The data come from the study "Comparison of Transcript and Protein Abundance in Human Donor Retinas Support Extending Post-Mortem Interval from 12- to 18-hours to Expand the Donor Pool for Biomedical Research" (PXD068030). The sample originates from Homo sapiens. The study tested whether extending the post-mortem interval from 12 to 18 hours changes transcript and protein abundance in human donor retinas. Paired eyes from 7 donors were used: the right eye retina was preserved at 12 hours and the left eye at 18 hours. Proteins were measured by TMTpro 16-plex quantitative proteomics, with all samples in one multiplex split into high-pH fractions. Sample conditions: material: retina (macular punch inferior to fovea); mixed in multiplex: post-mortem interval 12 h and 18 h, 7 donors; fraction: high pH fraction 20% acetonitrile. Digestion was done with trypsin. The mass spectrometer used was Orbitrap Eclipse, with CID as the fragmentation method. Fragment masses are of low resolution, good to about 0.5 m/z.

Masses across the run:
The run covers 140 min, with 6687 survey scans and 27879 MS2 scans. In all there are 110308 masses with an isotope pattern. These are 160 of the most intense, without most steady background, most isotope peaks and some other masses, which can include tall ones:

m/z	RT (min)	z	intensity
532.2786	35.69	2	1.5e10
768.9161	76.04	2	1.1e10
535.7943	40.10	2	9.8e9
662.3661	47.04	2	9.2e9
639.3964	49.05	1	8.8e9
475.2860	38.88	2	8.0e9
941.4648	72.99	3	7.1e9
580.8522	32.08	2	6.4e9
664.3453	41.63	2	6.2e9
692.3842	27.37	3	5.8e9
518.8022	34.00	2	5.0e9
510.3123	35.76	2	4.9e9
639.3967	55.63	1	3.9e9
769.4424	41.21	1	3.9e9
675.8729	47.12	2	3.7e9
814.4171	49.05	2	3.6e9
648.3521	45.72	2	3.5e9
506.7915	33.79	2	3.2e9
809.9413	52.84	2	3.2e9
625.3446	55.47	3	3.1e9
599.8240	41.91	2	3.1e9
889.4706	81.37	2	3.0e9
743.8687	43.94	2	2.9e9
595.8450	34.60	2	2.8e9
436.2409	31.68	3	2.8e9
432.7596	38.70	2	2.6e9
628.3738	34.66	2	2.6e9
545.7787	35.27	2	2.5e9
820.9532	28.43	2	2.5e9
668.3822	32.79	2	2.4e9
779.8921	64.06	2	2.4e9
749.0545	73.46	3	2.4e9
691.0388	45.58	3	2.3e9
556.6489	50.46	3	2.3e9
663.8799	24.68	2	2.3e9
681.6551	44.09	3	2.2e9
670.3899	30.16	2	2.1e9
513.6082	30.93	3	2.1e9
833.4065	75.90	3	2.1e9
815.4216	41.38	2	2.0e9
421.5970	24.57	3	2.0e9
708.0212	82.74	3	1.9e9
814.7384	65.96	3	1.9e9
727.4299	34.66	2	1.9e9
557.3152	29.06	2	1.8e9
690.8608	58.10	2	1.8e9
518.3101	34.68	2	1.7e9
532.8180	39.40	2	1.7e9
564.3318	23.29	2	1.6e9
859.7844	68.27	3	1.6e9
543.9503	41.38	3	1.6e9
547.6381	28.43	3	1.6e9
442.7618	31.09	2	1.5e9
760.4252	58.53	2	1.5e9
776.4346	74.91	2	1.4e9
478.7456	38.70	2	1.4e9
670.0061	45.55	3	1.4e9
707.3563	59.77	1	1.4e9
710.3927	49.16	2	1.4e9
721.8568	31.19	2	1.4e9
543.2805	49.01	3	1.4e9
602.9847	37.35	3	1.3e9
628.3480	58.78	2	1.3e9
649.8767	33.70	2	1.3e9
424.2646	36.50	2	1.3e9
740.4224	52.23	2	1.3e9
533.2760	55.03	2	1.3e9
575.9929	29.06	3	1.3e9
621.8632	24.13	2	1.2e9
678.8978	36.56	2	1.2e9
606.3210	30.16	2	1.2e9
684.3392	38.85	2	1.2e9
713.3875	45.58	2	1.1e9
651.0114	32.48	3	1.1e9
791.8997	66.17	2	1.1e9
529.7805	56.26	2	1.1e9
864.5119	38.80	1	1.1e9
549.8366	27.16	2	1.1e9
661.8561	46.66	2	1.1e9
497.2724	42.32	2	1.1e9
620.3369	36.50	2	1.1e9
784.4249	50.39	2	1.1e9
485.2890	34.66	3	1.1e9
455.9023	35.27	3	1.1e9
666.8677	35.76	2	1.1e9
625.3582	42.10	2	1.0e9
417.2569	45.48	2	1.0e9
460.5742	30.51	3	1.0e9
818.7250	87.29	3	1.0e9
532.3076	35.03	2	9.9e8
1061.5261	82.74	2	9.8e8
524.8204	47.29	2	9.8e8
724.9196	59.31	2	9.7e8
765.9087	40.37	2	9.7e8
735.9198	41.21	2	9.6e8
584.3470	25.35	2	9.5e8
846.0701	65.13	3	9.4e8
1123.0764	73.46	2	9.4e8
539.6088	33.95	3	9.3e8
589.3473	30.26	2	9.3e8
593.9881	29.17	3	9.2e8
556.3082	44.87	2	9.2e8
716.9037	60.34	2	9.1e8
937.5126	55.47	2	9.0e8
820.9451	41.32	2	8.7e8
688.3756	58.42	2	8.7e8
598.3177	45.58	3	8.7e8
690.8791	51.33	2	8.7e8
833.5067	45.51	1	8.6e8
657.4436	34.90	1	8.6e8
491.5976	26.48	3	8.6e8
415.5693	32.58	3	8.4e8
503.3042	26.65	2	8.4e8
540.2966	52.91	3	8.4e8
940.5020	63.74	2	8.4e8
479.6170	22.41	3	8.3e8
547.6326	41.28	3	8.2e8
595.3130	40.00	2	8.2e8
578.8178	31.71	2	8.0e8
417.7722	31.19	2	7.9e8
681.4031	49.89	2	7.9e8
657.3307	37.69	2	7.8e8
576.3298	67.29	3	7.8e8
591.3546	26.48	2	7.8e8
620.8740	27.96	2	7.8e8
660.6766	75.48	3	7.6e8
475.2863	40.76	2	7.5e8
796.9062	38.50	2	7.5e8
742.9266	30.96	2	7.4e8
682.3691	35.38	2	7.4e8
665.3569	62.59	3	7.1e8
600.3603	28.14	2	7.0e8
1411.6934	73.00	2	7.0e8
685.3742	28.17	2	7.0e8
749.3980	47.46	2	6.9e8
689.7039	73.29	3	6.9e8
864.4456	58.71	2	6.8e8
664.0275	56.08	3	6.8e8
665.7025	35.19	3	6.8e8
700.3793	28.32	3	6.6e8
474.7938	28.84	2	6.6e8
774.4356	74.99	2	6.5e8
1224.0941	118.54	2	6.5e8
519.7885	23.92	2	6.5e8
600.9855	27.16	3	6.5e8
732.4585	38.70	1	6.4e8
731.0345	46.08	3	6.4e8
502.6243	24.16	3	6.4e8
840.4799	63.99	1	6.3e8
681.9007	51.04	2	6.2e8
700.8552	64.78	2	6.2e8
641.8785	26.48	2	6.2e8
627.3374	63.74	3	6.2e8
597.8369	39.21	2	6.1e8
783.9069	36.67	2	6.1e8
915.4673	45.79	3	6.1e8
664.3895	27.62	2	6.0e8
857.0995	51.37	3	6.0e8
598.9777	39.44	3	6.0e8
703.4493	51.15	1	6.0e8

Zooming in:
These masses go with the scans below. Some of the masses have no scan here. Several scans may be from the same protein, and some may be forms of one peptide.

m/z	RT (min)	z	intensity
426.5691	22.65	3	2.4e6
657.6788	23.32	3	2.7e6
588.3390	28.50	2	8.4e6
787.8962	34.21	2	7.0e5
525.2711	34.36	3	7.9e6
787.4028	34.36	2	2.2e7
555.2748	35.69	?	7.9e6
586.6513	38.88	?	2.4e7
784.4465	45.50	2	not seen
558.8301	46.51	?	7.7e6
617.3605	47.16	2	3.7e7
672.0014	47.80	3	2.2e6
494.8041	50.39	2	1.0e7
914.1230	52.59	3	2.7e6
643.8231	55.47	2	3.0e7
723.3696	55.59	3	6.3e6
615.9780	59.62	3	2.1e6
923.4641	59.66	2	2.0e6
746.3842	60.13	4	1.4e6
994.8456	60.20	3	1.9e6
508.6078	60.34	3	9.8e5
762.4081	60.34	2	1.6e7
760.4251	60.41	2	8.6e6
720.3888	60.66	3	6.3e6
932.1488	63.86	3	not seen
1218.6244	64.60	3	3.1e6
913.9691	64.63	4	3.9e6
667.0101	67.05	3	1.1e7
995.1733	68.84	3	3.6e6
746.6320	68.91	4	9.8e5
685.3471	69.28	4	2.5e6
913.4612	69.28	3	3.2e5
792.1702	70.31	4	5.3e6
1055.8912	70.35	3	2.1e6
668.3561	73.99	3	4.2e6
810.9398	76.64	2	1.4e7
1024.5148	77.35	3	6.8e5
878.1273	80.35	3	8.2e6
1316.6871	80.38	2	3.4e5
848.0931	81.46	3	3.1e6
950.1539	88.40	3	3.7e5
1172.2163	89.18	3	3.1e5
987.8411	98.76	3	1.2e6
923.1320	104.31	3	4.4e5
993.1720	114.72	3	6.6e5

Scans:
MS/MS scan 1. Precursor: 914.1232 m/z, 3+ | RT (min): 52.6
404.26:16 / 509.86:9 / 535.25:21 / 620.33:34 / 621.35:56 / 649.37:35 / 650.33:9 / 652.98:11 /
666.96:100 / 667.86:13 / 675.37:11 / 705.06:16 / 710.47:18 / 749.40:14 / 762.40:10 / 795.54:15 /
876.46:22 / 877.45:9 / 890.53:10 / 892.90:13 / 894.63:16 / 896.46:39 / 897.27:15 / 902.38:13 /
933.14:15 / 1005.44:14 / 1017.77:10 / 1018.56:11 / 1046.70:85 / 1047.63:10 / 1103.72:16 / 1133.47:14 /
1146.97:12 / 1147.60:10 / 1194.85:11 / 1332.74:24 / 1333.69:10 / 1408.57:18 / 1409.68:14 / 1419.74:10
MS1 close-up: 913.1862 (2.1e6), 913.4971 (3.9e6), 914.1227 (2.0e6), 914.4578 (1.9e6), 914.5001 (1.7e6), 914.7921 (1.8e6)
Possible identities: {"[TMTpro]-ELQSQQSNISSTQENLNSLC[Carbamidomethyl]R": "almost certain"}
Peaks accounted for:
b9^2: 666.96
b16^2: 1046.70
y5: 649.37
b9: 1332.74
y7: 876.46
y4: 535.25
y12: 1408.57
b10^2: 710.47
y12^2: 705.06
b17^2: 1103.72
b12-H2O^2: 795.54
b14^2: 933.14
y8: 1005.44
y12+i: 1409.68
y9: 1133.47
b18^2: 1146.97
b6: 1018.56
b3: 675.37
b9+i: 1333.69
b10: 1419.74
y6 or b4: 762.40
b5: 890.53
y5+i: 650.33
y7+i: 877.45
b6^2: 509.86

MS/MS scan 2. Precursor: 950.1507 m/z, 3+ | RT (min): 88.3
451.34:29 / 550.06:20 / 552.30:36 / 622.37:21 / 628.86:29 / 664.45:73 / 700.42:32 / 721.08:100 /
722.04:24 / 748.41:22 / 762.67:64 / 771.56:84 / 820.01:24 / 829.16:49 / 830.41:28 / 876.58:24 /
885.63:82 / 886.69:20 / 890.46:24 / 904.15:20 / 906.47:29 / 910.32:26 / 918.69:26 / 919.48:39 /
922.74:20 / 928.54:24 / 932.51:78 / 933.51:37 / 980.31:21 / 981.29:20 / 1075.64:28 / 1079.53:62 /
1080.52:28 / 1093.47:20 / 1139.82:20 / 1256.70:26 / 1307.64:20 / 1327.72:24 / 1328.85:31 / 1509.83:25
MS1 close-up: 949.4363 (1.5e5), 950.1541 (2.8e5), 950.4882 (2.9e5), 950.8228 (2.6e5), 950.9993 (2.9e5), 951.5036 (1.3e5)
Possible identities: {"[TMTpro]-TVSGN[Deamidated]TVEYALTDLEPATEYTLR": "more likely than not"}
Peaks accounted for:
b11^2: 721.08
b12^2: 771.56
b14^2: 885.63
y8-H2O: 932.51
b10^2 or y5-NH3: 664.45
b12-H2O^2: 762.67
y9: 1079.53
b13^2: 829.16
y8-H2O+i: 933.51
y4: 552.30
b22-H2O^2: 1328.85
b9^2: 628.86
b8-H2O or b18-H2O^2: 1075.64
y9+i: 1080.52
b9: 1256.70
b14-H2O^2: 876.58
b10: 1327.72
b13-H2O^2: 820.01
b8: 1093.47
y11: 1307.64

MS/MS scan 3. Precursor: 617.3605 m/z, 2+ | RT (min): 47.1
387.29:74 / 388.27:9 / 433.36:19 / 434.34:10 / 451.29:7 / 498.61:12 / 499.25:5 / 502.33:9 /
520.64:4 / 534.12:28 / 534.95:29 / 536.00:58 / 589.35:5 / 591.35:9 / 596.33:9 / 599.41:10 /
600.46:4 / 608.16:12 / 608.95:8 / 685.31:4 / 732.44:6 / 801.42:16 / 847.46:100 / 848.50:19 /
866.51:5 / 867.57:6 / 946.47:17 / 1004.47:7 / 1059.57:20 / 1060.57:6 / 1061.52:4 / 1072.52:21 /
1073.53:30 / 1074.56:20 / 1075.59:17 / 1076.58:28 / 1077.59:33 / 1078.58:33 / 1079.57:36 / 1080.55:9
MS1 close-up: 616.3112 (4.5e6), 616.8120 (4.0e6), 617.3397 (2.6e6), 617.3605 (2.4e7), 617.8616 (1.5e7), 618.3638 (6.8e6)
Possible identities: {"[TMTpro]-QGELDVLR": "almost certain"}
Peaks accounted for:
b5: 847.46
y3: 387.29
b7: 1059.57
b1: 433.36
b5+i: 848.50
b6: 946.47
y7: 801.42
parent-H2O^2: 608.16
y4: 502.33
y3+i: 388.27
a3: 591.35
b7+i: 1060.57
b4: 732.44

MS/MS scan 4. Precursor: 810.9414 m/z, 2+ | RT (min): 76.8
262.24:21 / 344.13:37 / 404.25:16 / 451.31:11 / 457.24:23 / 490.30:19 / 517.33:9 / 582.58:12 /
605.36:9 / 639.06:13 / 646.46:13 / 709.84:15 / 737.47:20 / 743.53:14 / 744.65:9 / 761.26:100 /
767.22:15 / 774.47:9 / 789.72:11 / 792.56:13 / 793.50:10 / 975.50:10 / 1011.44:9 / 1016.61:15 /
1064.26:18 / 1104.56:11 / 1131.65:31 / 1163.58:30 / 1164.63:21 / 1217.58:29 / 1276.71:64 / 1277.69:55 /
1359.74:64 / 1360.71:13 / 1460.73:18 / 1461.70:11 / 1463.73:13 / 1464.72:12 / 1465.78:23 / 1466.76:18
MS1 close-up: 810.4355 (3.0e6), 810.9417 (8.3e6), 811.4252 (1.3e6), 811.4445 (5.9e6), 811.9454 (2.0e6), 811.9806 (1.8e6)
Possible identities: {"[TMTpro]-VLEQLEDLDSR": "almost certain"}
Peaks accounted for:
b9: 1359.74
b7: 1131.65
y10: 1217.58
y2: 262.24
y4: 490.30
b1: 404.25
b6: 1016.61
b3: 646.46
b9+i: 1360.71
y9: 1104.56
y8: 975.50
b4: 774.47
y5: 605.36
b2: 517.33

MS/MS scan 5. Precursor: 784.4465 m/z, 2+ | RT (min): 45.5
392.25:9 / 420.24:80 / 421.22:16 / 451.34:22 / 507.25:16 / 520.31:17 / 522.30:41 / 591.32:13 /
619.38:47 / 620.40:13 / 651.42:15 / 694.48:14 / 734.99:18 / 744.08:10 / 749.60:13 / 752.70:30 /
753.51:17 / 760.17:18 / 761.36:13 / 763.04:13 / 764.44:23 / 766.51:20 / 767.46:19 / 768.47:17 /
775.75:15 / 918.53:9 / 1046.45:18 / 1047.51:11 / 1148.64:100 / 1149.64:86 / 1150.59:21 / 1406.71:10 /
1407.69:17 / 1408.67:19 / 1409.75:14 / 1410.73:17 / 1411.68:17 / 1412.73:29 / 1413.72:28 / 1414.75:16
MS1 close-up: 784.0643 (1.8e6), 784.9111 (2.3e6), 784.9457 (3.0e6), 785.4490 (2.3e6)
Possible identities: {"[TMTpro]-DPSAELEAK[TMTpro]": "almost certain"}
Peaks accounted for:
y8: 1148.64
y8+i: 1149.64
b1: 420.24
y2: 522.30
y4: 764.44
y1: 451.34
b7: 1046.45
b1+i: 421.22
y3: 651.42
parent-H2O^2: 775.75
b7+i: 1047.51
a1: 392.25

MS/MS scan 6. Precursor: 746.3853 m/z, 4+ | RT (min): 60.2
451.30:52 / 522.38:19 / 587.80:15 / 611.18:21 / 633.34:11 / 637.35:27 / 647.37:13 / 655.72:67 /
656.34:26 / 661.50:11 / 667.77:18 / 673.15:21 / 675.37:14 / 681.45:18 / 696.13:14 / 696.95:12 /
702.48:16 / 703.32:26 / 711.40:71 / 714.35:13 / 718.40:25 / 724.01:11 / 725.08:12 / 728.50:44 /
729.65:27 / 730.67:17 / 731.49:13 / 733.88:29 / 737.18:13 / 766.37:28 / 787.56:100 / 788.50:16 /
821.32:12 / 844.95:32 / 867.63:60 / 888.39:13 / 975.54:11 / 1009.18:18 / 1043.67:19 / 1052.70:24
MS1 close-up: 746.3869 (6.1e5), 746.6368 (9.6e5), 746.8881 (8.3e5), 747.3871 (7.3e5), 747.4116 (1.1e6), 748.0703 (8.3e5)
Possible identities: {"[TMTpro]-DPVQC[Carbamidomethyl]SRDVVIC[Carbamidomethyl]PDASLEDAK[TMTpro]": "almost certain"}
Peaks accounted for:
b11^2: 787.56
b12^2: 867.63
y1: 451.30
y4: 766.37
y3: 637.35
b16^2: 1052.70
b16-H2O^2: 1043.67
y2: 522.38
b9^2: 681.45
b15^2: 1009.18

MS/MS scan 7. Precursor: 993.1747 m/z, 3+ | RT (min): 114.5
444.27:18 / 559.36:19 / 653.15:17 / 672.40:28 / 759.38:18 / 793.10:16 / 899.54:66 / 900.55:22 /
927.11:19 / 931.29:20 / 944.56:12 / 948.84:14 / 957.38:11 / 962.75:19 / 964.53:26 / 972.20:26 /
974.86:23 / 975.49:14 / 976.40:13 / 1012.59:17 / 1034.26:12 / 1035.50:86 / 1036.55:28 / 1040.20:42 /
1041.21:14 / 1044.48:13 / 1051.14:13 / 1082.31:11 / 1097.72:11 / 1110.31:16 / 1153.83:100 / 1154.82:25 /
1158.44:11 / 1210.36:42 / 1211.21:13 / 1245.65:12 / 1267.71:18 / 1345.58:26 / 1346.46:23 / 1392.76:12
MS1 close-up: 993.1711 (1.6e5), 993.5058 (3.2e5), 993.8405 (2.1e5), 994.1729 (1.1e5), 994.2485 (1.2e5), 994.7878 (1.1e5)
Possible identities: {"[TMTpro]-EEGSEQAPLM[Oxidation]SEDELINIIDGVLR": "highly likely"}
Peaks accounted for:
b18^2: 1153.83
b7: 1035.50
y8: 899.54
b19^2: 1210.36
b16^2: 1040.20
b7+i: 1036.55
y6: 672.40
b22^2: 1345.58
y17^2: 972.20
b6: 964.53
y8+i: 900.55
y5: 559.36
b14^2: 927.11
b20^2: 1267.71
y4: 444.27
y9: 1012.59
b9: 1245.65
b10: 1392.76

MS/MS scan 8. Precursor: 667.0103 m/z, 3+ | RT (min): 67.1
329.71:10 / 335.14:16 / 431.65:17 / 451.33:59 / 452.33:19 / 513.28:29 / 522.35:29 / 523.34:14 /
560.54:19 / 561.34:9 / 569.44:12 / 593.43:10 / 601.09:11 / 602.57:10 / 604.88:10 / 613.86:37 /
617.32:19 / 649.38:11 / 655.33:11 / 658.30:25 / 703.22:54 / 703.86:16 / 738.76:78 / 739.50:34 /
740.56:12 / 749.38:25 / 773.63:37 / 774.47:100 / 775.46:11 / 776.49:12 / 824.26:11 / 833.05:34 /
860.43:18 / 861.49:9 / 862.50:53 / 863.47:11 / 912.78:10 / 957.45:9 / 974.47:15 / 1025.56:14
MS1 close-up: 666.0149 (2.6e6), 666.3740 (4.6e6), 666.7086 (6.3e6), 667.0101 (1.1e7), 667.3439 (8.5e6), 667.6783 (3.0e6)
Possible identities: {"[TMTpro]-TEVDIYNSDPLIC[Carbamidomethyl]R": "almost certain"}
Peaks accounted for:
b5: 862.50
b8^2: 613.86
b12^2: 833.05
y5: 658.30
b4: 749.38
y7: 860.43
y2: 335.14
y8: 974.47
b6: 1025.56
b11^2: 776.49
y9^2: 569.44
b5+i: 863.47
b8-H2O^2: 604.88
y5^2: 329.71
y4: 561.34
y7+i: 861.49
y8-NH3: 957.45

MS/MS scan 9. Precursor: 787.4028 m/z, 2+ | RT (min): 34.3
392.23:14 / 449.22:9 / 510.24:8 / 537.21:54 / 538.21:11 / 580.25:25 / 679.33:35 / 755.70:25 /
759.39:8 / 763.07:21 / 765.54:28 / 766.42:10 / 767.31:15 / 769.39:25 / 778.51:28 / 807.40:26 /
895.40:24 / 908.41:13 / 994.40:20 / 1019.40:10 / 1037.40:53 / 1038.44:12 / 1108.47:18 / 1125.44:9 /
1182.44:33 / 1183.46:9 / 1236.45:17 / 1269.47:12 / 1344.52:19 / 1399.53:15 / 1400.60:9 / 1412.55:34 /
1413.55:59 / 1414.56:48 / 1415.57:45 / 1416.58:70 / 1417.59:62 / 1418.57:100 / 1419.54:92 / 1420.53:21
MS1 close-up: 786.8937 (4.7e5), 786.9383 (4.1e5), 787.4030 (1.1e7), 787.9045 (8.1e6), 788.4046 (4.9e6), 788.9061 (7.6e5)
Possible identities: {"[TMTpro]-SGMVQTEAQYR": "almost certain"}
Peaks accounted for:
y4: 537.21
b7: 1037.40
b4: 679.33
y10: 1182.44
parent-H2O^2: 778.51
b5: 807.40
b3: 580.25
y7: 895.40
y8: 994.40
b8: 1108.47
b9: 1236.45
y6: 767.31
b10: 1399.53
b1: 392.23
b6: 908.41
b7+i: 1038.44
y4+i: 538.21
b7-H2O: 1019.40
b10+i: 1400.60
y10+i: 1183.46
b2: 449.22
y9: 1125.44

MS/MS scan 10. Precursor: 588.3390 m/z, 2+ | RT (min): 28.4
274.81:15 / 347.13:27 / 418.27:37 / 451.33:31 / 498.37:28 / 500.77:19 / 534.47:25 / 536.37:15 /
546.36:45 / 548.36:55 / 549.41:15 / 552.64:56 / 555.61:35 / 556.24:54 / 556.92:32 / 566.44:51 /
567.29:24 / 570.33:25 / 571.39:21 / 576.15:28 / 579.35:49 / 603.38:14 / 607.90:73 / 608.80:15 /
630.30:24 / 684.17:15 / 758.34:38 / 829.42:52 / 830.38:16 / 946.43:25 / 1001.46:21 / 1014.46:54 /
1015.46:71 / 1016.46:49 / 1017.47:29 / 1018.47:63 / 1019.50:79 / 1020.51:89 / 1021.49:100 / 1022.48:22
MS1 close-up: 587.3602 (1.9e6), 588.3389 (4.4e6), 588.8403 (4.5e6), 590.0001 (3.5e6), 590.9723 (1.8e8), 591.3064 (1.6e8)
Possible identities: {"[TMTpro]-LQGPETAR": "almost certain"}
Peaks accounted for:
b5: 829.42
parent-H2O^2: 579.35
b2: 546.36
y7: 758.34
b1: 418.27
y3: 347.13
y6: 630.30
b7: 1001.46
b5+i: 830.38
b3: 603.38

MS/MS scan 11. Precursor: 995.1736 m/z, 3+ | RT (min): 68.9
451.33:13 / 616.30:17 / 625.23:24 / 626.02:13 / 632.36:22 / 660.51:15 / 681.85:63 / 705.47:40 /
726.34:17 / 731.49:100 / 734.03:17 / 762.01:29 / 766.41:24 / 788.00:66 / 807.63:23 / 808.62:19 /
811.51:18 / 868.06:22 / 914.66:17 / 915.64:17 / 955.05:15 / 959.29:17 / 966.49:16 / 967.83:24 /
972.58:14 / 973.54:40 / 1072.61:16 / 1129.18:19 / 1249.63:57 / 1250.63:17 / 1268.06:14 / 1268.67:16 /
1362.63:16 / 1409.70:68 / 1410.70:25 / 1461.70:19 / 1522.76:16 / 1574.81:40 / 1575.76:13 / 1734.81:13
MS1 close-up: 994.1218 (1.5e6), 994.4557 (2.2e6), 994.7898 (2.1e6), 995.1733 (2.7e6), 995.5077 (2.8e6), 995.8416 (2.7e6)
Relative to scan 6, this peptide measures about 0.99 Da heavier. Recurring here: that scan's b9^2, b11^2, b12^2, y1 and y4.
Possible identities: {"[TMTpro]-DPVQC[Carbamidomethyl]SR[Deamidated]DVVIC[Carbamidomethyl]PDASLEDAK[TMTpro]": "highly likely"}
Peaks accounted for:
b10^2: 731.49
y10: 1409.70
b11^2: 788.00
b9^2: 681.85
y9: 1249.63
b11: 1574.81
y10^2: 705.47
b6-H2O or b14^2: 973.54
y11^2: 762.01
y10+i: 1410.70
y9^2: 625.23
y4: 766.41
b8^2: 632.36
b12^2: 868.06
b10: 1461.70
y12^2: 811.51
b3: 616.30
b4-H2O: 726.34
y9+i: 1250.63
y6: 966.49
y11: 1522.76
b9: 1362.63
b12: 1734.81
y1: 451.33
b11+i: 1575.76

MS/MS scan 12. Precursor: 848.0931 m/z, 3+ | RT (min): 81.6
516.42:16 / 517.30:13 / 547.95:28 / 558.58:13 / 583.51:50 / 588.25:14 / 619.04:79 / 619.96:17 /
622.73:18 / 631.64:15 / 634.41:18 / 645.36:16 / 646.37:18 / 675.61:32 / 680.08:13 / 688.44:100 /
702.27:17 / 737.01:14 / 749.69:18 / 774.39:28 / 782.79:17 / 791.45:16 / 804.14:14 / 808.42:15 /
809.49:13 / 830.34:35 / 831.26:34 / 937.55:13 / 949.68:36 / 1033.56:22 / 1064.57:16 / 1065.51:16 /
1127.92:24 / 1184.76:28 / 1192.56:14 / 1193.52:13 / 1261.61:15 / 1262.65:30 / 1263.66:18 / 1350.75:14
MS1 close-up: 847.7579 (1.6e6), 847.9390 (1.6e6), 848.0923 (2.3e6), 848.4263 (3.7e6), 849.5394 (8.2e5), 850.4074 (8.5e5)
Possible identities: {"[TMTpro]-DSC[Carbamidomethyl]VQEAAALQQQYEDILR selected as M+1": "highly likely"}
Peaks accounted for:
b9^2: 619.04
b8^2: 583.51
b10^2: 675.61
b17^2: 1127.92
y4: 516.42
y8: 1064.57
y6-NH3: 791.45
y5: 645.36
y6: 808.42
y9: 1192.56
y11-H2O^2: 680.08

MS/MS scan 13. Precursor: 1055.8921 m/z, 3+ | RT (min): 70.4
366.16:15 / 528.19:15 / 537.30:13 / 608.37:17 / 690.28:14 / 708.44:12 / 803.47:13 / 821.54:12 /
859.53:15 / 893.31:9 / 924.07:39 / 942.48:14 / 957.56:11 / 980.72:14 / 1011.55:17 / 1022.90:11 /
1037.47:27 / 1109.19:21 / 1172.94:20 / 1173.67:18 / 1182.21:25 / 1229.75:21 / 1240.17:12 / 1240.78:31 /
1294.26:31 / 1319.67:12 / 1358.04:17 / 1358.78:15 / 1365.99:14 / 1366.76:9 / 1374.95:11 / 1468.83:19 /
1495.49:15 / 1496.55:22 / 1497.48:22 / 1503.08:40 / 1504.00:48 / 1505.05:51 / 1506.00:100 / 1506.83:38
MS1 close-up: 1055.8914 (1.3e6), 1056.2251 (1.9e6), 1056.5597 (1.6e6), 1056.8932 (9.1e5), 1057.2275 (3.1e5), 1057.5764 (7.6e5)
Possible identities: {"[TMTpro]-LQQEGSENERIEELQEQLEQK[TMTpro]": "almost certain"}
Peaks accounted for:
y12^2 or b13^2: 924.07
b19^2: 1294.26
y17^2: 1182.21
b18^2: 1229.75
b16^2: 1109.19
b20^2: 1358.04
b12^2: 859.53
y3-H2O: 690.28
b14^2: 980.72
b4: 803.47
y8 or b9: 1319.67
y3: 708.44
y4: 821.54
y20^2: 1374.95

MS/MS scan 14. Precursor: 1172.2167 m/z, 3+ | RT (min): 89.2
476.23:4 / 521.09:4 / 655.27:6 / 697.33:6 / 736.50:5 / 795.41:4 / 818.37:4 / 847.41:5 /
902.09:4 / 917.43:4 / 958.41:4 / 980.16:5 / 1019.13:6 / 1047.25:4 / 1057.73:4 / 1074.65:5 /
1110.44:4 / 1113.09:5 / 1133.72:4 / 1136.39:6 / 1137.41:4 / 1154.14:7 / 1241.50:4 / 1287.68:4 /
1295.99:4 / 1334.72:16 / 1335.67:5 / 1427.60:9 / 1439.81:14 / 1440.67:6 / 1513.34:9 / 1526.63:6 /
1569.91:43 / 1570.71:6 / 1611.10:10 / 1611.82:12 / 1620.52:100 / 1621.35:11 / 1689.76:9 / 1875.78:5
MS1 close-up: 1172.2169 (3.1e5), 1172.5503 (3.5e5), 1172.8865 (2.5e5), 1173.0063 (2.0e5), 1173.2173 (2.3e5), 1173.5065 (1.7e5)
Possible identities: {"[TMTpro]-HAQFVVEQVESYDEAGDSDEQPIFLTPC[Carbamidomethyl]": "highly likely"}
Peaks accounted for:
b26^2: 1620.52
b25^2: 1569.91
b21^2: 1334.72
b23^2: 1439.81
b26-H2O^2: 1611.10
b24^2: 1513.34
b15^2: 1019.13
b10^2: 736.50
y7: 847.41

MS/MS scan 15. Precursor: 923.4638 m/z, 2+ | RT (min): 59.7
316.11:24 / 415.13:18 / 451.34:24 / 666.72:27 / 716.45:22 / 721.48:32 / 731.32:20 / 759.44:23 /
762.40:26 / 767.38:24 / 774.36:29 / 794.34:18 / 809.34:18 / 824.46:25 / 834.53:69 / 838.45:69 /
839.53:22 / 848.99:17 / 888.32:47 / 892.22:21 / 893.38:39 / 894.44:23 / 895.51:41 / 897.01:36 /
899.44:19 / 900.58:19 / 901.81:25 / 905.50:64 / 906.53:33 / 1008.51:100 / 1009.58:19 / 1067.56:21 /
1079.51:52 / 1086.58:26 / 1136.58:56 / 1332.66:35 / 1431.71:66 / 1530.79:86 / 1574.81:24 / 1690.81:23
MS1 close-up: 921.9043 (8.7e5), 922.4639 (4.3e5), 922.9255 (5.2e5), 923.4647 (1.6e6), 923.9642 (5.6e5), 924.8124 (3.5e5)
Possible identities: {"[TMTpro]-QESIMDAGPVVVHC[Carbamidomethyl]": "almost certain"}
Peaks accounted for:
b6: 1008.51
b12: 1530.79
y8: 838.45
b13^2: 834.53
b11: 1431.71
b8: 1136.58
b7: 1079.51
b5: 893.38
b10: 1332.66
b4: 762.40
y2: 316.11
y7: 767.38
b5+i: 894.44
y8+i: 839.53
b6+i: 1009.58
y3: 415.13

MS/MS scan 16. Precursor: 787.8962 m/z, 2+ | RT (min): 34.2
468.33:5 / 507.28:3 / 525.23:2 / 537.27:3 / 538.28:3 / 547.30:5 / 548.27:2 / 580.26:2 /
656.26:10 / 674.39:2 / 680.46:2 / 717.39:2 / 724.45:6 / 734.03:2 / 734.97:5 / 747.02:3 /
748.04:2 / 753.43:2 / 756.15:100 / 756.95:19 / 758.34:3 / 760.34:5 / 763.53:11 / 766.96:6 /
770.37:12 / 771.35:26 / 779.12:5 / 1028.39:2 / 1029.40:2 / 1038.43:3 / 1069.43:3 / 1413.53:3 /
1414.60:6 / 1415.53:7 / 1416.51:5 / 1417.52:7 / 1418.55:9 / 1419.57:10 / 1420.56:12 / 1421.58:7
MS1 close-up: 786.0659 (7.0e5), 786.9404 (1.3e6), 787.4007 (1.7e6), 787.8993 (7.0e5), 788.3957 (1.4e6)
Possible identities: no peptide assigned

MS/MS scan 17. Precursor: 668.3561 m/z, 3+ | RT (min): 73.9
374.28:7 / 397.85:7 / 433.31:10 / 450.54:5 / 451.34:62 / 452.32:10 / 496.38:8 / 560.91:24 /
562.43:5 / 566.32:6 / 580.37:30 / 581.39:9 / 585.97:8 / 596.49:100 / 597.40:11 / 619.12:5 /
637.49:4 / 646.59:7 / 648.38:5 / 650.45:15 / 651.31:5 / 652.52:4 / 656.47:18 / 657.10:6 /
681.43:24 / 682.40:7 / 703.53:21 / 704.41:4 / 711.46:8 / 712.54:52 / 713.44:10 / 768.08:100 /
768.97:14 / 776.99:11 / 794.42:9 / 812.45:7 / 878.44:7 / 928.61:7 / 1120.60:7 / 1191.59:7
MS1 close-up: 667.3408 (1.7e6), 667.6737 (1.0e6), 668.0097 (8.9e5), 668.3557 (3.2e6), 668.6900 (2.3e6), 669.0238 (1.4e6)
Possible identities: {"[TMTpro]-EIDSELEAMTEK[TMTpro]": "almost certain"}
Peaks accounted for:
b8^2: 596.49
b11-H2O^2: 768.08
y1: 451.34
b10^2: 712.54
y2: 580.37
y3: 681.43
b7^2: 560.91
b10-H2O^2: 703.53
b11^2: 776.99
y1+i: 452.32
y1-H2O: 433.31
y2+i: 581.39
y4-H2O: 794.42
b6^2: 496.38
b5: 878.44
y4: 812.45
b7: 1120.60
b8: 1191.59
y3+i: 682.40
y2-H2O: 562.43

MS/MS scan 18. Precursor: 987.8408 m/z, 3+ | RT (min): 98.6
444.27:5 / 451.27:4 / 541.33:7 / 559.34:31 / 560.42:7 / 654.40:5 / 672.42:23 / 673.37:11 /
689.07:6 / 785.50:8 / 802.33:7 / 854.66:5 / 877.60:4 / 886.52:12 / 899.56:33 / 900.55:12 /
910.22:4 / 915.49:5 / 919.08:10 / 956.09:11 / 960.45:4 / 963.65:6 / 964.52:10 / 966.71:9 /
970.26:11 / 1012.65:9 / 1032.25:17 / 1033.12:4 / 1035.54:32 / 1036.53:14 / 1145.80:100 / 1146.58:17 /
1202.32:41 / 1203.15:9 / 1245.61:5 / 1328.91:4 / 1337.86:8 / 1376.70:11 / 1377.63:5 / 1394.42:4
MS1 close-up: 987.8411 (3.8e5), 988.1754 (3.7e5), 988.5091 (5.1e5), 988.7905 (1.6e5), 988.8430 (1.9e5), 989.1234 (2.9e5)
Against scan 7, this peptide measures about 16.00 Da lighter. Shared peaks include scan 7's b6, b7, b9, y4, y5, y6, y8 and y9. Shifted by that mass, divided by the ion's charge: scan 7's b10 to 1376.70, b14^2 to 919.08, b16^2 to 1032.25, b18^2 to 1145.80, b19^2 to 1202.32.
Possible identities: {"[TMTpro]-EEGSEQAPLMSEDELINIIDGVLR": "highly likely"}
Peaks accounted for:
b18^2: 1145.80
b19^2: 1202.32
y8: 899.56
b7: 1035.54
y5: 559.34
y6: 672.42
b16^2: 1032.25
b7+i: 1036.53
y8+i: 900.55
b10: 1376.70
y6+i: 673.37
b6: 964.52
b14^2: 919.08
b15-H2O^2: 966.71
y9: 1012.65
b22^2: 1337.86
y7: 785.50
y5-H2O: 541.33
y5+i: 560.42
y16^2: 915.49
b10+i: 1377.63
y6-H2O: 654.40
y4: 444.27
b13^2: 854.66
b9: 1245.61
b23^2: 1394.42
b22-H2O^2: 1328.91

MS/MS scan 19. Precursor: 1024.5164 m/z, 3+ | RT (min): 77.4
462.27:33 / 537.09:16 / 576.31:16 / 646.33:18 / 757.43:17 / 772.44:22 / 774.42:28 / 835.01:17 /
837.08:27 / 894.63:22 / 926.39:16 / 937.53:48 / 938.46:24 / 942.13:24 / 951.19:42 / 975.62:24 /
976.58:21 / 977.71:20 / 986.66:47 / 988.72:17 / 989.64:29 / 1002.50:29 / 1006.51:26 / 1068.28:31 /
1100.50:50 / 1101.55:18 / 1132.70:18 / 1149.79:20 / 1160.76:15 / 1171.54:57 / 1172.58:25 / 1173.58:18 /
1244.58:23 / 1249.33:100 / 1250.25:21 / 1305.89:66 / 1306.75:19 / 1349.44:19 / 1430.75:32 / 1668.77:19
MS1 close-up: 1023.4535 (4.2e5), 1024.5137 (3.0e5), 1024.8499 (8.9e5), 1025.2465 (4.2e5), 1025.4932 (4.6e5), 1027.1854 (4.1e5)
Possible identities: {"[TMTpro]-SPSPVANTDASVNQDIAYYQALSAER": "highly likely"}
Peaks accounted for:
b21^2: 1249.33
b22^2: 1305.89
y10: 1171.54
y9: 1100.50
y8: 937.53
b17^2: 986.66
b16^2: 951.19
y4: 462.27
b12: 1430.75
b18^2: 1068.28
y7: 774.42
b14^2: 837.08
y10+i: 1172.58
b16-H2O^2: 942.13
y8+i: 938.46
b10: 1244.58
b15^2: 894.63
b5: 772.44
b19^2: 1149.79
b23^2: 1349.44
y9+i: 1101.55
y6: 646.33
y7-NH3: 757.43
b3: 576.31

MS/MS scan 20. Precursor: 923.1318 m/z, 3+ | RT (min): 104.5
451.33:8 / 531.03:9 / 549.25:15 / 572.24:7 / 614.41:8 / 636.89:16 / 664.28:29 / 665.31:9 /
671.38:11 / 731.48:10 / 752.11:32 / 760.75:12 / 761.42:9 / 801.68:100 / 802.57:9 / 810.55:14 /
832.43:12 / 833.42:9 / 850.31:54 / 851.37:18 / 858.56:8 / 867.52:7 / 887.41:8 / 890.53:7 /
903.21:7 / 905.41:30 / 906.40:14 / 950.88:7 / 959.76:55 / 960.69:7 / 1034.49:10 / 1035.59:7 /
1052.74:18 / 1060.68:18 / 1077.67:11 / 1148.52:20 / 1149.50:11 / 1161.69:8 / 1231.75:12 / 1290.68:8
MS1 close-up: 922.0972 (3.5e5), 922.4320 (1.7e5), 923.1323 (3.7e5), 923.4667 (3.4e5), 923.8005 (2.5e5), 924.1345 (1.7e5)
Possible identities: {"[TMTpro]-DLVVTEVTEETVNLAWDNEMR": "almost certain"}
Peaks accounted for:
b12-H2O^2: 801.68
b15^2: 959.76
y6: 850.31
b11-H2O^2: 752.11
y5: 664.28
y9: 1148.52
b16^2: 1052.74
b7: 1060.68
y6+i: 851.37
y4: 549.25
b12^2: 810.55
b5: 832.43
b19^2: 1231.75
y9+i: 1149.50
y8: 1034.49
b4: 731.48
y5+i: 665.31
b7^2: 531.03
b3-H2O: 614.41
b13-H2O^2: 858.56
b8: 1161.69
b9: 1290.68
y8+i: 1035.59
b13^2: 867.52

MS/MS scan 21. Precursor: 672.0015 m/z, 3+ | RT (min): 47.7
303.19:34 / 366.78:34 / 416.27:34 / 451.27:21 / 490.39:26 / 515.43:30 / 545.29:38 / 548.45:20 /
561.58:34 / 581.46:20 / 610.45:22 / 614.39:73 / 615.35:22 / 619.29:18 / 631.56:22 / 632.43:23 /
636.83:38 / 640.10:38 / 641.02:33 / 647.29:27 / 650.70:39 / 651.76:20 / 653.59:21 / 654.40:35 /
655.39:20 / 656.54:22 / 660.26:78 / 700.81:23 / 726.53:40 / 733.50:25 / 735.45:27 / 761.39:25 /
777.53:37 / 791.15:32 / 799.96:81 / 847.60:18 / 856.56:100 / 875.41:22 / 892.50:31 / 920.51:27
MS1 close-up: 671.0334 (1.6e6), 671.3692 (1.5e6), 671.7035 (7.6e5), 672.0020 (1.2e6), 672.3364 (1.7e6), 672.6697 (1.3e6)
Possible identities: {"[TMTpro]-PIVYDSC[Carbamidomethyl]NSEEIQR": "almost certain"}
Peaks accounted for:
b12^2: 856.56
b11^2: 799.96
b3: 614.39
b10-H2O^2: 726.53
y4: 545.29
b4: 777.53
y9^2 or b7-H2O^2: 561.58
y3: 416.27
y2: 303.19
b5: 892.50
b2: 515.43
b13^2: 920.51
b10^2: 735.45
b6^2: 490.39
y6: 761.39
y11^2: 700.81
b3+i: 615.35
y10-H2O^2: 610.45
y7: 875.41
y10^2: 619.29
b12-H2O^2: 847.60

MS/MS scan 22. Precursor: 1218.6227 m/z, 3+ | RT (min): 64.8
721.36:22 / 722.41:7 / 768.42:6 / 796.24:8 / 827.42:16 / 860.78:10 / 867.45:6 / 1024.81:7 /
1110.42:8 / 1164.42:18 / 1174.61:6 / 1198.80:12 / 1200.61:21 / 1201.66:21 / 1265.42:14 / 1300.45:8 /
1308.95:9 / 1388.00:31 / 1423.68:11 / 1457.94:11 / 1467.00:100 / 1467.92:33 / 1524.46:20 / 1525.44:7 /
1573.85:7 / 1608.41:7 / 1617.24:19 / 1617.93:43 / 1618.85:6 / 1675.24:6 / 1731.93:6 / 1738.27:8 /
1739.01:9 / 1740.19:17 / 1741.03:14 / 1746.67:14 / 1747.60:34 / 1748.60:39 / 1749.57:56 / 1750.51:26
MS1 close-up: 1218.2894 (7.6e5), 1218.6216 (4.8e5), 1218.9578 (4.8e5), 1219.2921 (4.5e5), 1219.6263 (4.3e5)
Possible identities: {"[TMTpro]-DSVDSAGTSPTAVLAAGEEVGAGGGPGGGRPGAGTPLR selected as M+1": "highly likely"}
Peaks accounted for:
y34^2: 1467.00
y32^2: 1388.00
b4: 721.36
y35^2: 1524.46
y37^2: 1617.24
b37^2: 1740.19
y29^2: 1265.42
y34-H2O^2: 1457.94
y33^2: 1423.68
y20^2: 860.78
y30^2: 1308.95
y19^2: 796.24
b21^2: 1110.42
y37-H2O^2: 1608.41
b4+i: 722.41
y24^2: 1024.81
y8: 768.42

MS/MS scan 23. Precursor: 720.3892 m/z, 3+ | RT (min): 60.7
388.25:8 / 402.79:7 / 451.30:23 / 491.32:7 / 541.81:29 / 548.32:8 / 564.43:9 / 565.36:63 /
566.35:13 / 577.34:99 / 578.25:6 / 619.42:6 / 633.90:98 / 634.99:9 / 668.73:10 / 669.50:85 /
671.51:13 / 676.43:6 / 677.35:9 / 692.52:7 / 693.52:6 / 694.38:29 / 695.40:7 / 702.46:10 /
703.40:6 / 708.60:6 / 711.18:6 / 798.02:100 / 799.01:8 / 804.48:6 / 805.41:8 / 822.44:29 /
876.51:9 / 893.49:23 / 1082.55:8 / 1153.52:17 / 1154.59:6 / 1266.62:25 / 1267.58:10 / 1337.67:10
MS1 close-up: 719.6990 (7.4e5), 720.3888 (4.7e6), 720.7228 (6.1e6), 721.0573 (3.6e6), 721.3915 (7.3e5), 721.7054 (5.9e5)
Possible identities: {"[TMTpro]-DYQEEIAIAQENK[TMTpro]": "almost certain"}
Peaks accounted for:
b11^2: 798.02
b7^2: 577.34
b8^2: 633.90
b9^2: 669.50
y2: 565.36
y3: 694.38
b6^2: 541.81
y4: 822.44
b8: 1266.62
y5: 893.49
y1: 451.30
b7: 1153.52
y2+i: 566.35
b9: 1337.67
b8+i: 1267.58
y3-NH3: 677.35
y5-NH3: 876.51
y4-NH3: 805.41
b6: 1082.55
y2-NH3: 548.32
y3+i: 695.40
y4-H2O: 804.48
y3-H2O: 676.43
b7+i: 1154.59

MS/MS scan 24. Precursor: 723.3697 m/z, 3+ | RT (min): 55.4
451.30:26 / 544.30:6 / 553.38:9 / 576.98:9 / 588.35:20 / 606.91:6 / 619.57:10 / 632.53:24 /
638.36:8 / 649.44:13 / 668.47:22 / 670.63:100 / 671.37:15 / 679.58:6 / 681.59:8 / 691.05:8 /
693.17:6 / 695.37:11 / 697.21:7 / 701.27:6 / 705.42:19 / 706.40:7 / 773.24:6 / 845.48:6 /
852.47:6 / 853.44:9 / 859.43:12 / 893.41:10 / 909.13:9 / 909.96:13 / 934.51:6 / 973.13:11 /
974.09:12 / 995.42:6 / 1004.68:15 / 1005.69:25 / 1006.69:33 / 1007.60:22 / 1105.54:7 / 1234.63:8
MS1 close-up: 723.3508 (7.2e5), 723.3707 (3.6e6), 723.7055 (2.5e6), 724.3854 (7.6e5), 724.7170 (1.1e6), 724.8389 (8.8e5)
Possible identities: {"[TMTpro]-NTDEEIVEC[Carbamidomethyl]WHK[TMTpro]": "almost certain"}
Peaks accounted for:
b6: 1006.69
y1: 451.30
b6+i: 1007.60
y2: 588.35
b11^2: 859.43
b5: 893.41
b7^2: 553.38
y7^2: 638.36
b8: 1234.63
b7: 1105.54
y4: 934.51

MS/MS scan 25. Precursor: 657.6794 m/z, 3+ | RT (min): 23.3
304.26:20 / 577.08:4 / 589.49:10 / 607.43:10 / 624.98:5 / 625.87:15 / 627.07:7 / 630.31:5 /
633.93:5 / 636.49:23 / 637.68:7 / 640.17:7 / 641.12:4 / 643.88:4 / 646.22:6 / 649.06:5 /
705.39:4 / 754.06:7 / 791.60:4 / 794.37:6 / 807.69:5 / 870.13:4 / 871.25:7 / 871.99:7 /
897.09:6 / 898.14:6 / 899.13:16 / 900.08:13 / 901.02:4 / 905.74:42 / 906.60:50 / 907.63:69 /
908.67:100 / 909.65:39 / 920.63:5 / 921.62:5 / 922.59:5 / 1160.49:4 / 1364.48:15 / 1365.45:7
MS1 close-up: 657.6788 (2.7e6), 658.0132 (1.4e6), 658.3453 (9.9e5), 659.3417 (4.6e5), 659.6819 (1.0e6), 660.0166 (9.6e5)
Possible identities: {"[TMTpro]-C[Carbamidomethyl]AEENNQVDK[TMTpro]R": "almost certain"}
Peaks accounted for:
b5: 908.67
b5+i: 909.65
y2^2: 304.26
b10^2: 899.13
b9: 1364.48
y7^2 or y2-H2O: 589.49
y2: 607.43
b9+i: 1365.45
y10^2: 754.06
b4: 794.37
y3-NH3: 705.39

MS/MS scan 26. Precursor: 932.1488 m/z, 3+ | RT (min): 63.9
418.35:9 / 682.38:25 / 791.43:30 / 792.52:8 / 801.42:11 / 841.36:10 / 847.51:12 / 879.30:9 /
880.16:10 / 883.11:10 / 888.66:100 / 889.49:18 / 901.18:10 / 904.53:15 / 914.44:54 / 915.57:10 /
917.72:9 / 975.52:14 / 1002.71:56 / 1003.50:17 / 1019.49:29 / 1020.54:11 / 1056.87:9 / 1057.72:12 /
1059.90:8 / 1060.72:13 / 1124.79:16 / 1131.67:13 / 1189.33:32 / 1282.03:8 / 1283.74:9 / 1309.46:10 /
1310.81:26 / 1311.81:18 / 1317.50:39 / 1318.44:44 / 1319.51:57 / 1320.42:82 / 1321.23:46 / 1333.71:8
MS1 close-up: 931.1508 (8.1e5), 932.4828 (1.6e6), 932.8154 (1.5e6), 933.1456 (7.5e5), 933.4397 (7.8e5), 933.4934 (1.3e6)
Possible identities: {"[TMTpro]-LEEDIN[Deamidated]SSMTNSTAASRPPVTLR": "highly likely"}
Peaks accounted for:
y17^2: 888.66
y19^2: 1002.71
y22^2: 1189.33
b4: 791.43
b6: 1019.49
b22^2: 1310.81
y6: 682.38
y21^2: 1124.79
b5: 904.53
y15^2: 801.42
b6+i: 1020.54
b17^2: 1056.87
b1: 418.35
b4+i: 792.52
y20^2: 1059.90

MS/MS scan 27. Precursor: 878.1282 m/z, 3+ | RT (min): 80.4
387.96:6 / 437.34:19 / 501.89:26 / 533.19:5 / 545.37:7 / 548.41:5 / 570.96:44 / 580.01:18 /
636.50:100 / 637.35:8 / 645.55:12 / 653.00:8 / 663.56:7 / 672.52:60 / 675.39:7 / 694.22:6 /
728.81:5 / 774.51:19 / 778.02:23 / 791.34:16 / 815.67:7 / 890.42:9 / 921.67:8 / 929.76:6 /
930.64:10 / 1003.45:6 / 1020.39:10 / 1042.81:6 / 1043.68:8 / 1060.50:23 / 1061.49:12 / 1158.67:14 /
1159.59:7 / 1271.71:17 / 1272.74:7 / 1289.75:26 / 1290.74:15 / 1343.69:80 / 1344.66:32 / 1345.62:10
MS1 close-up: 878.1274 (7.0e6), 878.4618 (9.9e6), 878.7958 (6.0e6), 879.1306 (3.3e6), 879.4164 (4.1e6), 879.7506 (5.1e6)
Possible identities: {"[TMTpro]-QLEVVESSIPSVGLVEENEDR": "almost certain"}
Peaks accounted for:
y12: 1343.69
y12^2: 672.52
y12+i: 1344.66
b6^2: 501.89
b9: 1289.75
y9: 1060.50
b12-H2O^2: 778.02
b4: 774.51
b5^2: 437.34
b9-H2O: 1271.71
y6: 791.34
b9+i: 1290.74
b8-H2O: 1158.67
y9+i: 1061.49
b9^2: 645.55
y7: 890.42
b13^2: 815.67
y12-H2O^2: 663.56
b3: 675.39
b7^2: 545.37
y8: 1003.45
y4: 533.19

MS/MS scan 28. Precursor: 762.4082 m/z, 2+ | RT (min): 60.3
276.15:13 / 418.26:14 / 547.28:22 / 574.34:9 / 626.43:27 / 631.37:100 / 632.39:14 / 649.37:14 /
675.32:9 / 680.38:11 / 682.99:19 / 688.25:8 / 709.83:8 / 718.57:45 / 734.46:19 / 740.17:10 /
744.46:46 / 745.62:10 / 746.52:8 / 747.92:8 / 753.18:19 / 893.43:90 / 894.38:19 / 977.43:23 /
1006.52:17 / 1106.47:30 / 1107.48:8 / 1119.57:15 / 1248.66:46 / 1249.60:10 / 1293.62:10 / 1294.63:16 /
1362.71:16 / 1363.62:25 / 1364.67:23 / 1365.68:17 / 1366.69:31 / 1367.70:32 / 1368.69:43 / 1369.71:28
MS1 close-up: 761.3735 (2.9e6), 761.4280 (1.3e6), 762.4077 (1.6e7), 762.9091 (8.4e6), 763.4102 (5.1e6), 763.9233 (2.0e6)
Possible identities: {"[TMTpro]-LEC[Carbamidomethyl]ADLLETR": "almost certain"}
Peaks accounted for:
y5: 631.37
b5: 893.43
b8: 1248.66
y9: 1106.47
y8: 977.43
b2: 547.28
parent-H2O^2: 753.18
b5+i: 894.38
b6: 1006.52
b7: 1119.57
y5+i: 632.39
b1: 418.26
y2: 276.15
b8+i: 1249.60
y9+i: 1107.48

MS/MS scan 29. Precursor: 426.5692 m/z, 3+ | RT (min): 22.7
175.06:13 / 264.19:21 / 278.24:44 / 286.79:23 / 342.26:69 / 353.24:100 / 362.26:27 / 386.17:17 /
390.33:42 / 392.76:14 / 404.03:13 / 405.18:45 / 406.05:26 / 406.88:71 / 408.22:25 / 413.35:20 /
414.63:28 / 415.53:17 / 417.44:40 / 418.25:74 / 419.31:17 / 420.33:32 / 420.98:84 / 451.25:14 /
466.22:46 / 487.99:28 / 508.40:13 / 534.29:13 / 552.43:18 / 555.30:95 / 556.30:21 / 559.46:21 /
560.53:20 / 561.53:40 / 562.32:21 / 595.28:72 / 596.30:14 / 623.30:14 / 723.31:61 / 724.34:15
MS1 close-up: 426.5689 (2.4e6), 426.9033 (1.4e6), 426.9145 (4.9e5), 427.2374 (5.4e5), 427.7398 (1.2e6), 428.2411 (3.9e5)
Possible identities: {"[TMTpro]-LHQEYQR": "almost certain"}
Peaks accounted for:
b2: 555.30
b1: 418.25
y4: 595.28
b4^2: 406.88
b3^2: 342.26
y5: 723.31
y3: 466.22
b2^2: 278.24
a1: 390.33
y5^2: 362.26
b2+i: 556.30
b6^2: 552.43
b1+i: 419.31
y5+i: 724.34
y4+i: 596.30
y1: 175.06

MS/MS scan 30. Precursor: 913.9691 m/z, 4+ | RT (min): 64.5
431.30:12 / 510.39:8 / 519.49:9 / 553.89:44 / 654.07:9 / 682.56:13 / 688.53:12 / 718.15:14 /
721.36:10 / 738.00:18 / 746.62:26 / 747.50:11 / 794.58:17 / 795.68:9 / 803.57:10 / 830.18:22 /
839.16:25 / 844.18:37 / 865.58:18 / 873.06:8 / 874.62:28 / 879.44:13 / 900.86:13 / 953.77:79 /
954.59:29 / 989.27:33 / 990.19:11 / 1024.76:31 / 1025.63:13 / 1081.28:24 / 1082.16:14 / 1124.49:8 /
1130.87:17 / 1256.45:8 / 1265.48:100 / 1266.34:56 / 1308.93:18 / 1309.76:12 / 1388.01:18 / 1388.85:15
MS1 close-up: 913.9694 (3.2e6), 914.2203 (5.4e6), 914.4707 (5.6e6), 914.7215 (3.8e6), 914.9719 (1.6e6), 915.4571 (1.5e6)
Possible identities: {"[TMTpro]-DSVDSAGTSPTAVLAAGEEVGAGGGPGGGRPGAGTPLR": "highly likely"}
Peaks accounted for:
y29^2: 1265.48
y22^2: 953.77
y29^3: 844.18
y23^2: 989.27
y24^2: 1024.76
b16^2: 874.62
y18^2: 746.62
b15^2: 839.16
y25^2: 1081.28
y32^2: 1388.01
y30^2: 1308.93
y26^2: 1130.87
y17^2: 718.15
y16^2: 682.56
b6: 879.44
b14^2: 803.57
b4: 721.36
b9: 1124.49
y30^3: 873.06

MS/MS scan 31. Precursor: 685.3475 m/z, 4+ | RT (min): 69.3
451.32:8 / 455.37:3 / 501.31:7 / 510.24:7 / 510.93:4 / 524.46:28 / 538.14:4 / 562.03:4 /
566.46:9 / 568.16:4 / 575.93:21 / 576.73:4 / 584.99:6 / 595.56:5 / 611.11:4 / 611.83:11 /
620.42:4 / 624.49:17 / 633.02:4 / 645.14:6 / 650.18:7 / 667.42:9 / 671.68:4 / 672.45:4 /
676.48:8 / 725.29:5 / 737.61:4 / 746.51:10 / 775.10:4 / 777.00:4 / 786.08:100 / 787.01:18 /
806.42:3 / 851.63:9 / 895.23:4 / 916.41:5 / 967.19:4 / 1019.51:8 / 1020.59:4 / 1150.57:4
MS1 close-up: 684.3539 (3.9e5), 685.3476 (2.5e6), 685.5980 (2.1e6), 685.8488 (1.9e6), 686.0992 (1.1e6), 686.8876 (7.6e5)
Possible identities: {"DHIIEVVGSSMPLIGDHQDEDK[TMTpro]": "highly likely"}
Peaks accounted for:
y11^2: 786.08
y11^3: 524.46
b11-H2O^2: 575.93
y8^2 or b12-H2O^2: 624.49
b14^2: 746.51
y2: 566.46
y12^2: 851.63
b10-H2O: 1019.51
y1: 451.32
b11^2: 584.99
b15^2: 775.10
b11-H2O: 1150.57
y13^2: 895.23
b10-H2O+i: 1020.59
y15^2: 967.19
b7: 806.42

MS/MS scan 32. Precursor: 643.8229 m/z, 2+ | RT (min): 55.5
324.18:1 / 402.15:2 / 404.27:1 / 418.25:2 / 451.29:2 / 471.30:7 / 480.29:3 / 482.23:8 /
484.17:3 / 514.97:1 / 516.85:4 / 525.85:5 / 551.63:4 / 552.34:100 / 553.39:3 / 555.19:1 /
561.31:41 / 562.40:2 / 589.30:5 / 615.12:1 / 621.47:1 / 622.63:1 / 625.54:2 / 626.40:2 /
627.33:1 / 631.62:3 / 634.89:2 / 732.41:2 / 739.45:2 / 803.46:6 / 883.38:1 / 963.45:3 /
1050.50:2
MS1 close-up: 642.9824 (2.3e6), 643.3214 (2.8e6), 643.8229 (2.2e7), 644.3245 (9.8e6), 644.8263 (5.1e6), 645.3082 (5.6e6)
Possible identities: {"[TMTpro]-VQEAAC[Carbamidomethyl]SAF": "highly likely"}
Peaks accounted for:
b6^2: 482.23
b5: 803.46
b6: 963.45
y4: 484.17
parent-H2O^2: 634.89
b7: 1050.50
b4: 732.41
y3: 324.18
b1: 404.27

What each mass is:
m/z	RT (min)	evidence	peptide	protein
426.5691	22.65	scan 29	[TMTpro]-LHQEYQR	SYNE1
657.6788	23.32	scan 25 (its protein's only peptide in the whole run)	[TMTpro]-C[Carbamidomethyl]AEENNQVDK[TMTpro]R	SLC1A1 (rests on one peptide)
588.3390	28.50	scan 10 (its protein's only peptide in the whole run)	[TMTpro]-LQGPETAR	GPD1 (rests on one peptide)
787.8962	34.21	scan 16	unknown	-
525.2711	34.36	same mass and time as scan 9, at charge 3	[TMTpro]-SGMVQTEAQYR	PTPN11
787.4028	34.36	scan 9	[TMTpro]-SGMVQTEAQYR	PTPN11
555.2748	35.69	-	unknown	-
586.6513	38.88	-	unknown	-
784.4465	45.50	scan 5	[TMTpro]-DPSAELEAK[TMTpro]	ESPN
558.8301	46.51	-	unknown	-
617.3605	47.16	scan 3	[TMTpro]-QGELDVLR	ESPN
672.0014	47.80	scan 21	[TMTpro]-PIVYDSC[Carbamidomethyl]NSEEIQR	SYNE1
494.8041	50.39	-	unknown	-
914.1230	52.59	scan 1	[TMTpro]-ELQSQQSNISSTQENLNSLC[Carbamidomethyl]R	SYNE1
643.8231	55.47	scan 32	[TMTpro]-VQEAAC[Carbamidomethyl]SAF	TNPO1 (or a close relative)
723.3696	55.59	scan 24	[TMTpro]-NTDEEIVEC[Carbamidomethyl]WHK[TMTpro]	SYNE1
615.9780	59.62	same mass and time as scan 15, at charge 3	[TMTpro]-QESIMDAGPVVVHC[Carbamidomethyl]	PTPN11
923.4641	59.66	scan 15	[TMTpro]-QESIMDAGPVVVHC[Carbamidomethyl]	PTPN11
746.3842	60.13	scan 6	[TMTpro]-DPVQC[Carbamidomethyl]SRDVVIC[Carbamidomethyl]PDASLEDAK[TMTpro]	PARK7
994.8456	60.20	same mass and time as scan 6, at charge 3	[TMTpro]-DPVQC[Carbamidomethyl]SRDVVIC[Carbamidomethyl]PDASLEDAK[TMTpro]	PARK7
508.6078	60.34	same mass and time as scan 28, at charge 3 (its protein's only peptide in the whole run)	[TMTpro]-LEC[Carbamidomethyl]ADLLETR	DARS2 (rests on one peptide)
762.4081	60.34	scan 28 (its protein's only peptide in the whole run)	[TMTpro]-LEC[Carbamidomethyl]ADLLETR	DARS2 (rests on one peptide)
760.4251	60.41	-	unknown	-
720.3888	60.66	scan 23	[TMTpro]-DYQEEIAIAQENK[TMTpro]	SYNE1
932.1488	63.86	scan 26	[TMTpro]-LEEDIN[Deamidated]SSMTNSTAASRPPVTLR	PCBP1
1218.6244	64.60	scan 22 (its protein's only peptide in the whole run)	[TMTpro]-DSVDSAGTSPTAVLAAGEEVGAGGGPGGGRPGAGTPLR selected as M+1	TPRG1L (rests on one peptide)
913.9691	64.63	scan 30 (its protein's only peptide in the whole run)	[TMTpro]-DSVDSAGTSPTAVLAAGEEVGAGGGPGGGRPGAGTPLR	TPRG1L (rests on one peptide)
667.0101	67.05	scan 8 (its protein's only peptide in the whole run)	[TMTpro]-TEVDIYNSDPLIC[Carbamidomethyl]R	MGLL (rests on one peptide)
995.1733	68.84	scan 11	[TMTpro]-DPVQC[Carbamidomethyl]SR[Deamidated]DVVIC[Carbamidomethyl]PDASLEDAK[TMTpro]	PARK7
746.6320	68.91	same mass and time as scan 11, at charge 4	[TMTpro]-DPVQC[Carbamidomethyl]SR[Deamidated]DVVIC[Carbamidomethyl]PDASLEDAK[TMTpro]	PARK7
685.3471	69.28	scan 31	DHIIEVVGSSMPLIGDHQDEDK[TMTpro]	SYN1
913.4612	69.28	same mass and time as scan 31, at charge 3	DHIIEVVGSSMPLIGDHQDEDK[TMTpro]	SYN1
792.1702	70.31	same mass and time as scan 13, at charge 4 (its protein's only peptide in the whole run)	[TMTpro]-LQQEGSENERIEELQEQLEQK[TMTpro]	HOOK1 (rests on one peptide)
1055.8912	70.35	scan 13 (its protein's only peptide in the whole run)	[TMTpro]-LQQEGSENERIEELQEQLEQK[TMTpro]	HOOK1 (rests on one peptide)
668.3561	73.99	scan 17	[TMTpro]-EIDSELEAMTEK[TMTpro]	SYNE1
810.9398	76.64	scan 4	[TMTpro]-VLEQLEDLDSR	DNMT1
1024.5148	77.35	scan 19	[TMTpro]-SPSPVANTDASVNQDIAYYQALSAER	SYNE1
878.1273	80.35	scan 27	[TMTpro]-QLEVVESSIPSVGLVEENEDR	SYNE1
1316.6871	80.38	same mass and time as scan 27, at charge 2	[TMTpro]-QLEVVESSIPSVGLVEENEDR	SYNE1
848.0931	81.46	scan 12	[TMTpro]-DSC[Carbamidomethyl]VQEAAALQQQYEDILR selected as M+1	SYNE1
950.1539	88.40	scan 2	[TMTpro]-TVSGN[Deamidated]TVEYALTDLEPATEYTLR (uncertain)	TNC, if the peptide is right
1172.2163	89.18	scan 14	[TMTpro]-HAQFVVEQVESYDEAGDSDEQPIFLTPC[Carbamidomethyl]	DNMT1
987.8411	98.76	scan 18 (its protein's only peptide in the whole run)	[TMTpro]-EEGSEQAPLMSEDELINIIDGVLR	MCFD2 (rests on one peptide)
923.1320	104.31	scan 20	[TMTpro]-DLVVTEVTEETVNLAWDNEMR	TNC
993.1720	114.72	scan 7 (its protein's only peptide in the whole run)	[TMTpro]-EEGSEQAPLM[Oxidation]SEDELINIIDGVLR	MCFD2 (rests on one peptide)

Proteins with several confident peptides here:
- Scans 1, 12, 17, 19, 21, 23, 24, 27 and 29: 9 peptides of Nesprin-1 (SYNE1, Q8NF91). These scans cover residues 1623-1641, 2348-2368, 2990-3001, 3493-3499, 5578-5589, 5881-5906, 6704-6724, 7821-7833 and 7911-7924 of its 8797 residues.
- Scans 3 and 5: 2 peptides of Espin (ESPN, B1AK53). These scans cover residues 12-19 and 340-348 of its 854 residues.
- Scans 4 and 14: 2 peptides of DNA (cytosine-5)-methyltransferase 1 (DNMT1, P26358). These scans cover residues 553-580 and 910-920 of its 1616 residues.
- Scans 9 and 15: 2 peptides of Tyrosine-protein phosphatase non-receptor type 11 (PTPN11, Q06124). These scans cover residues 446-459 and 502-512 of its 593 residues.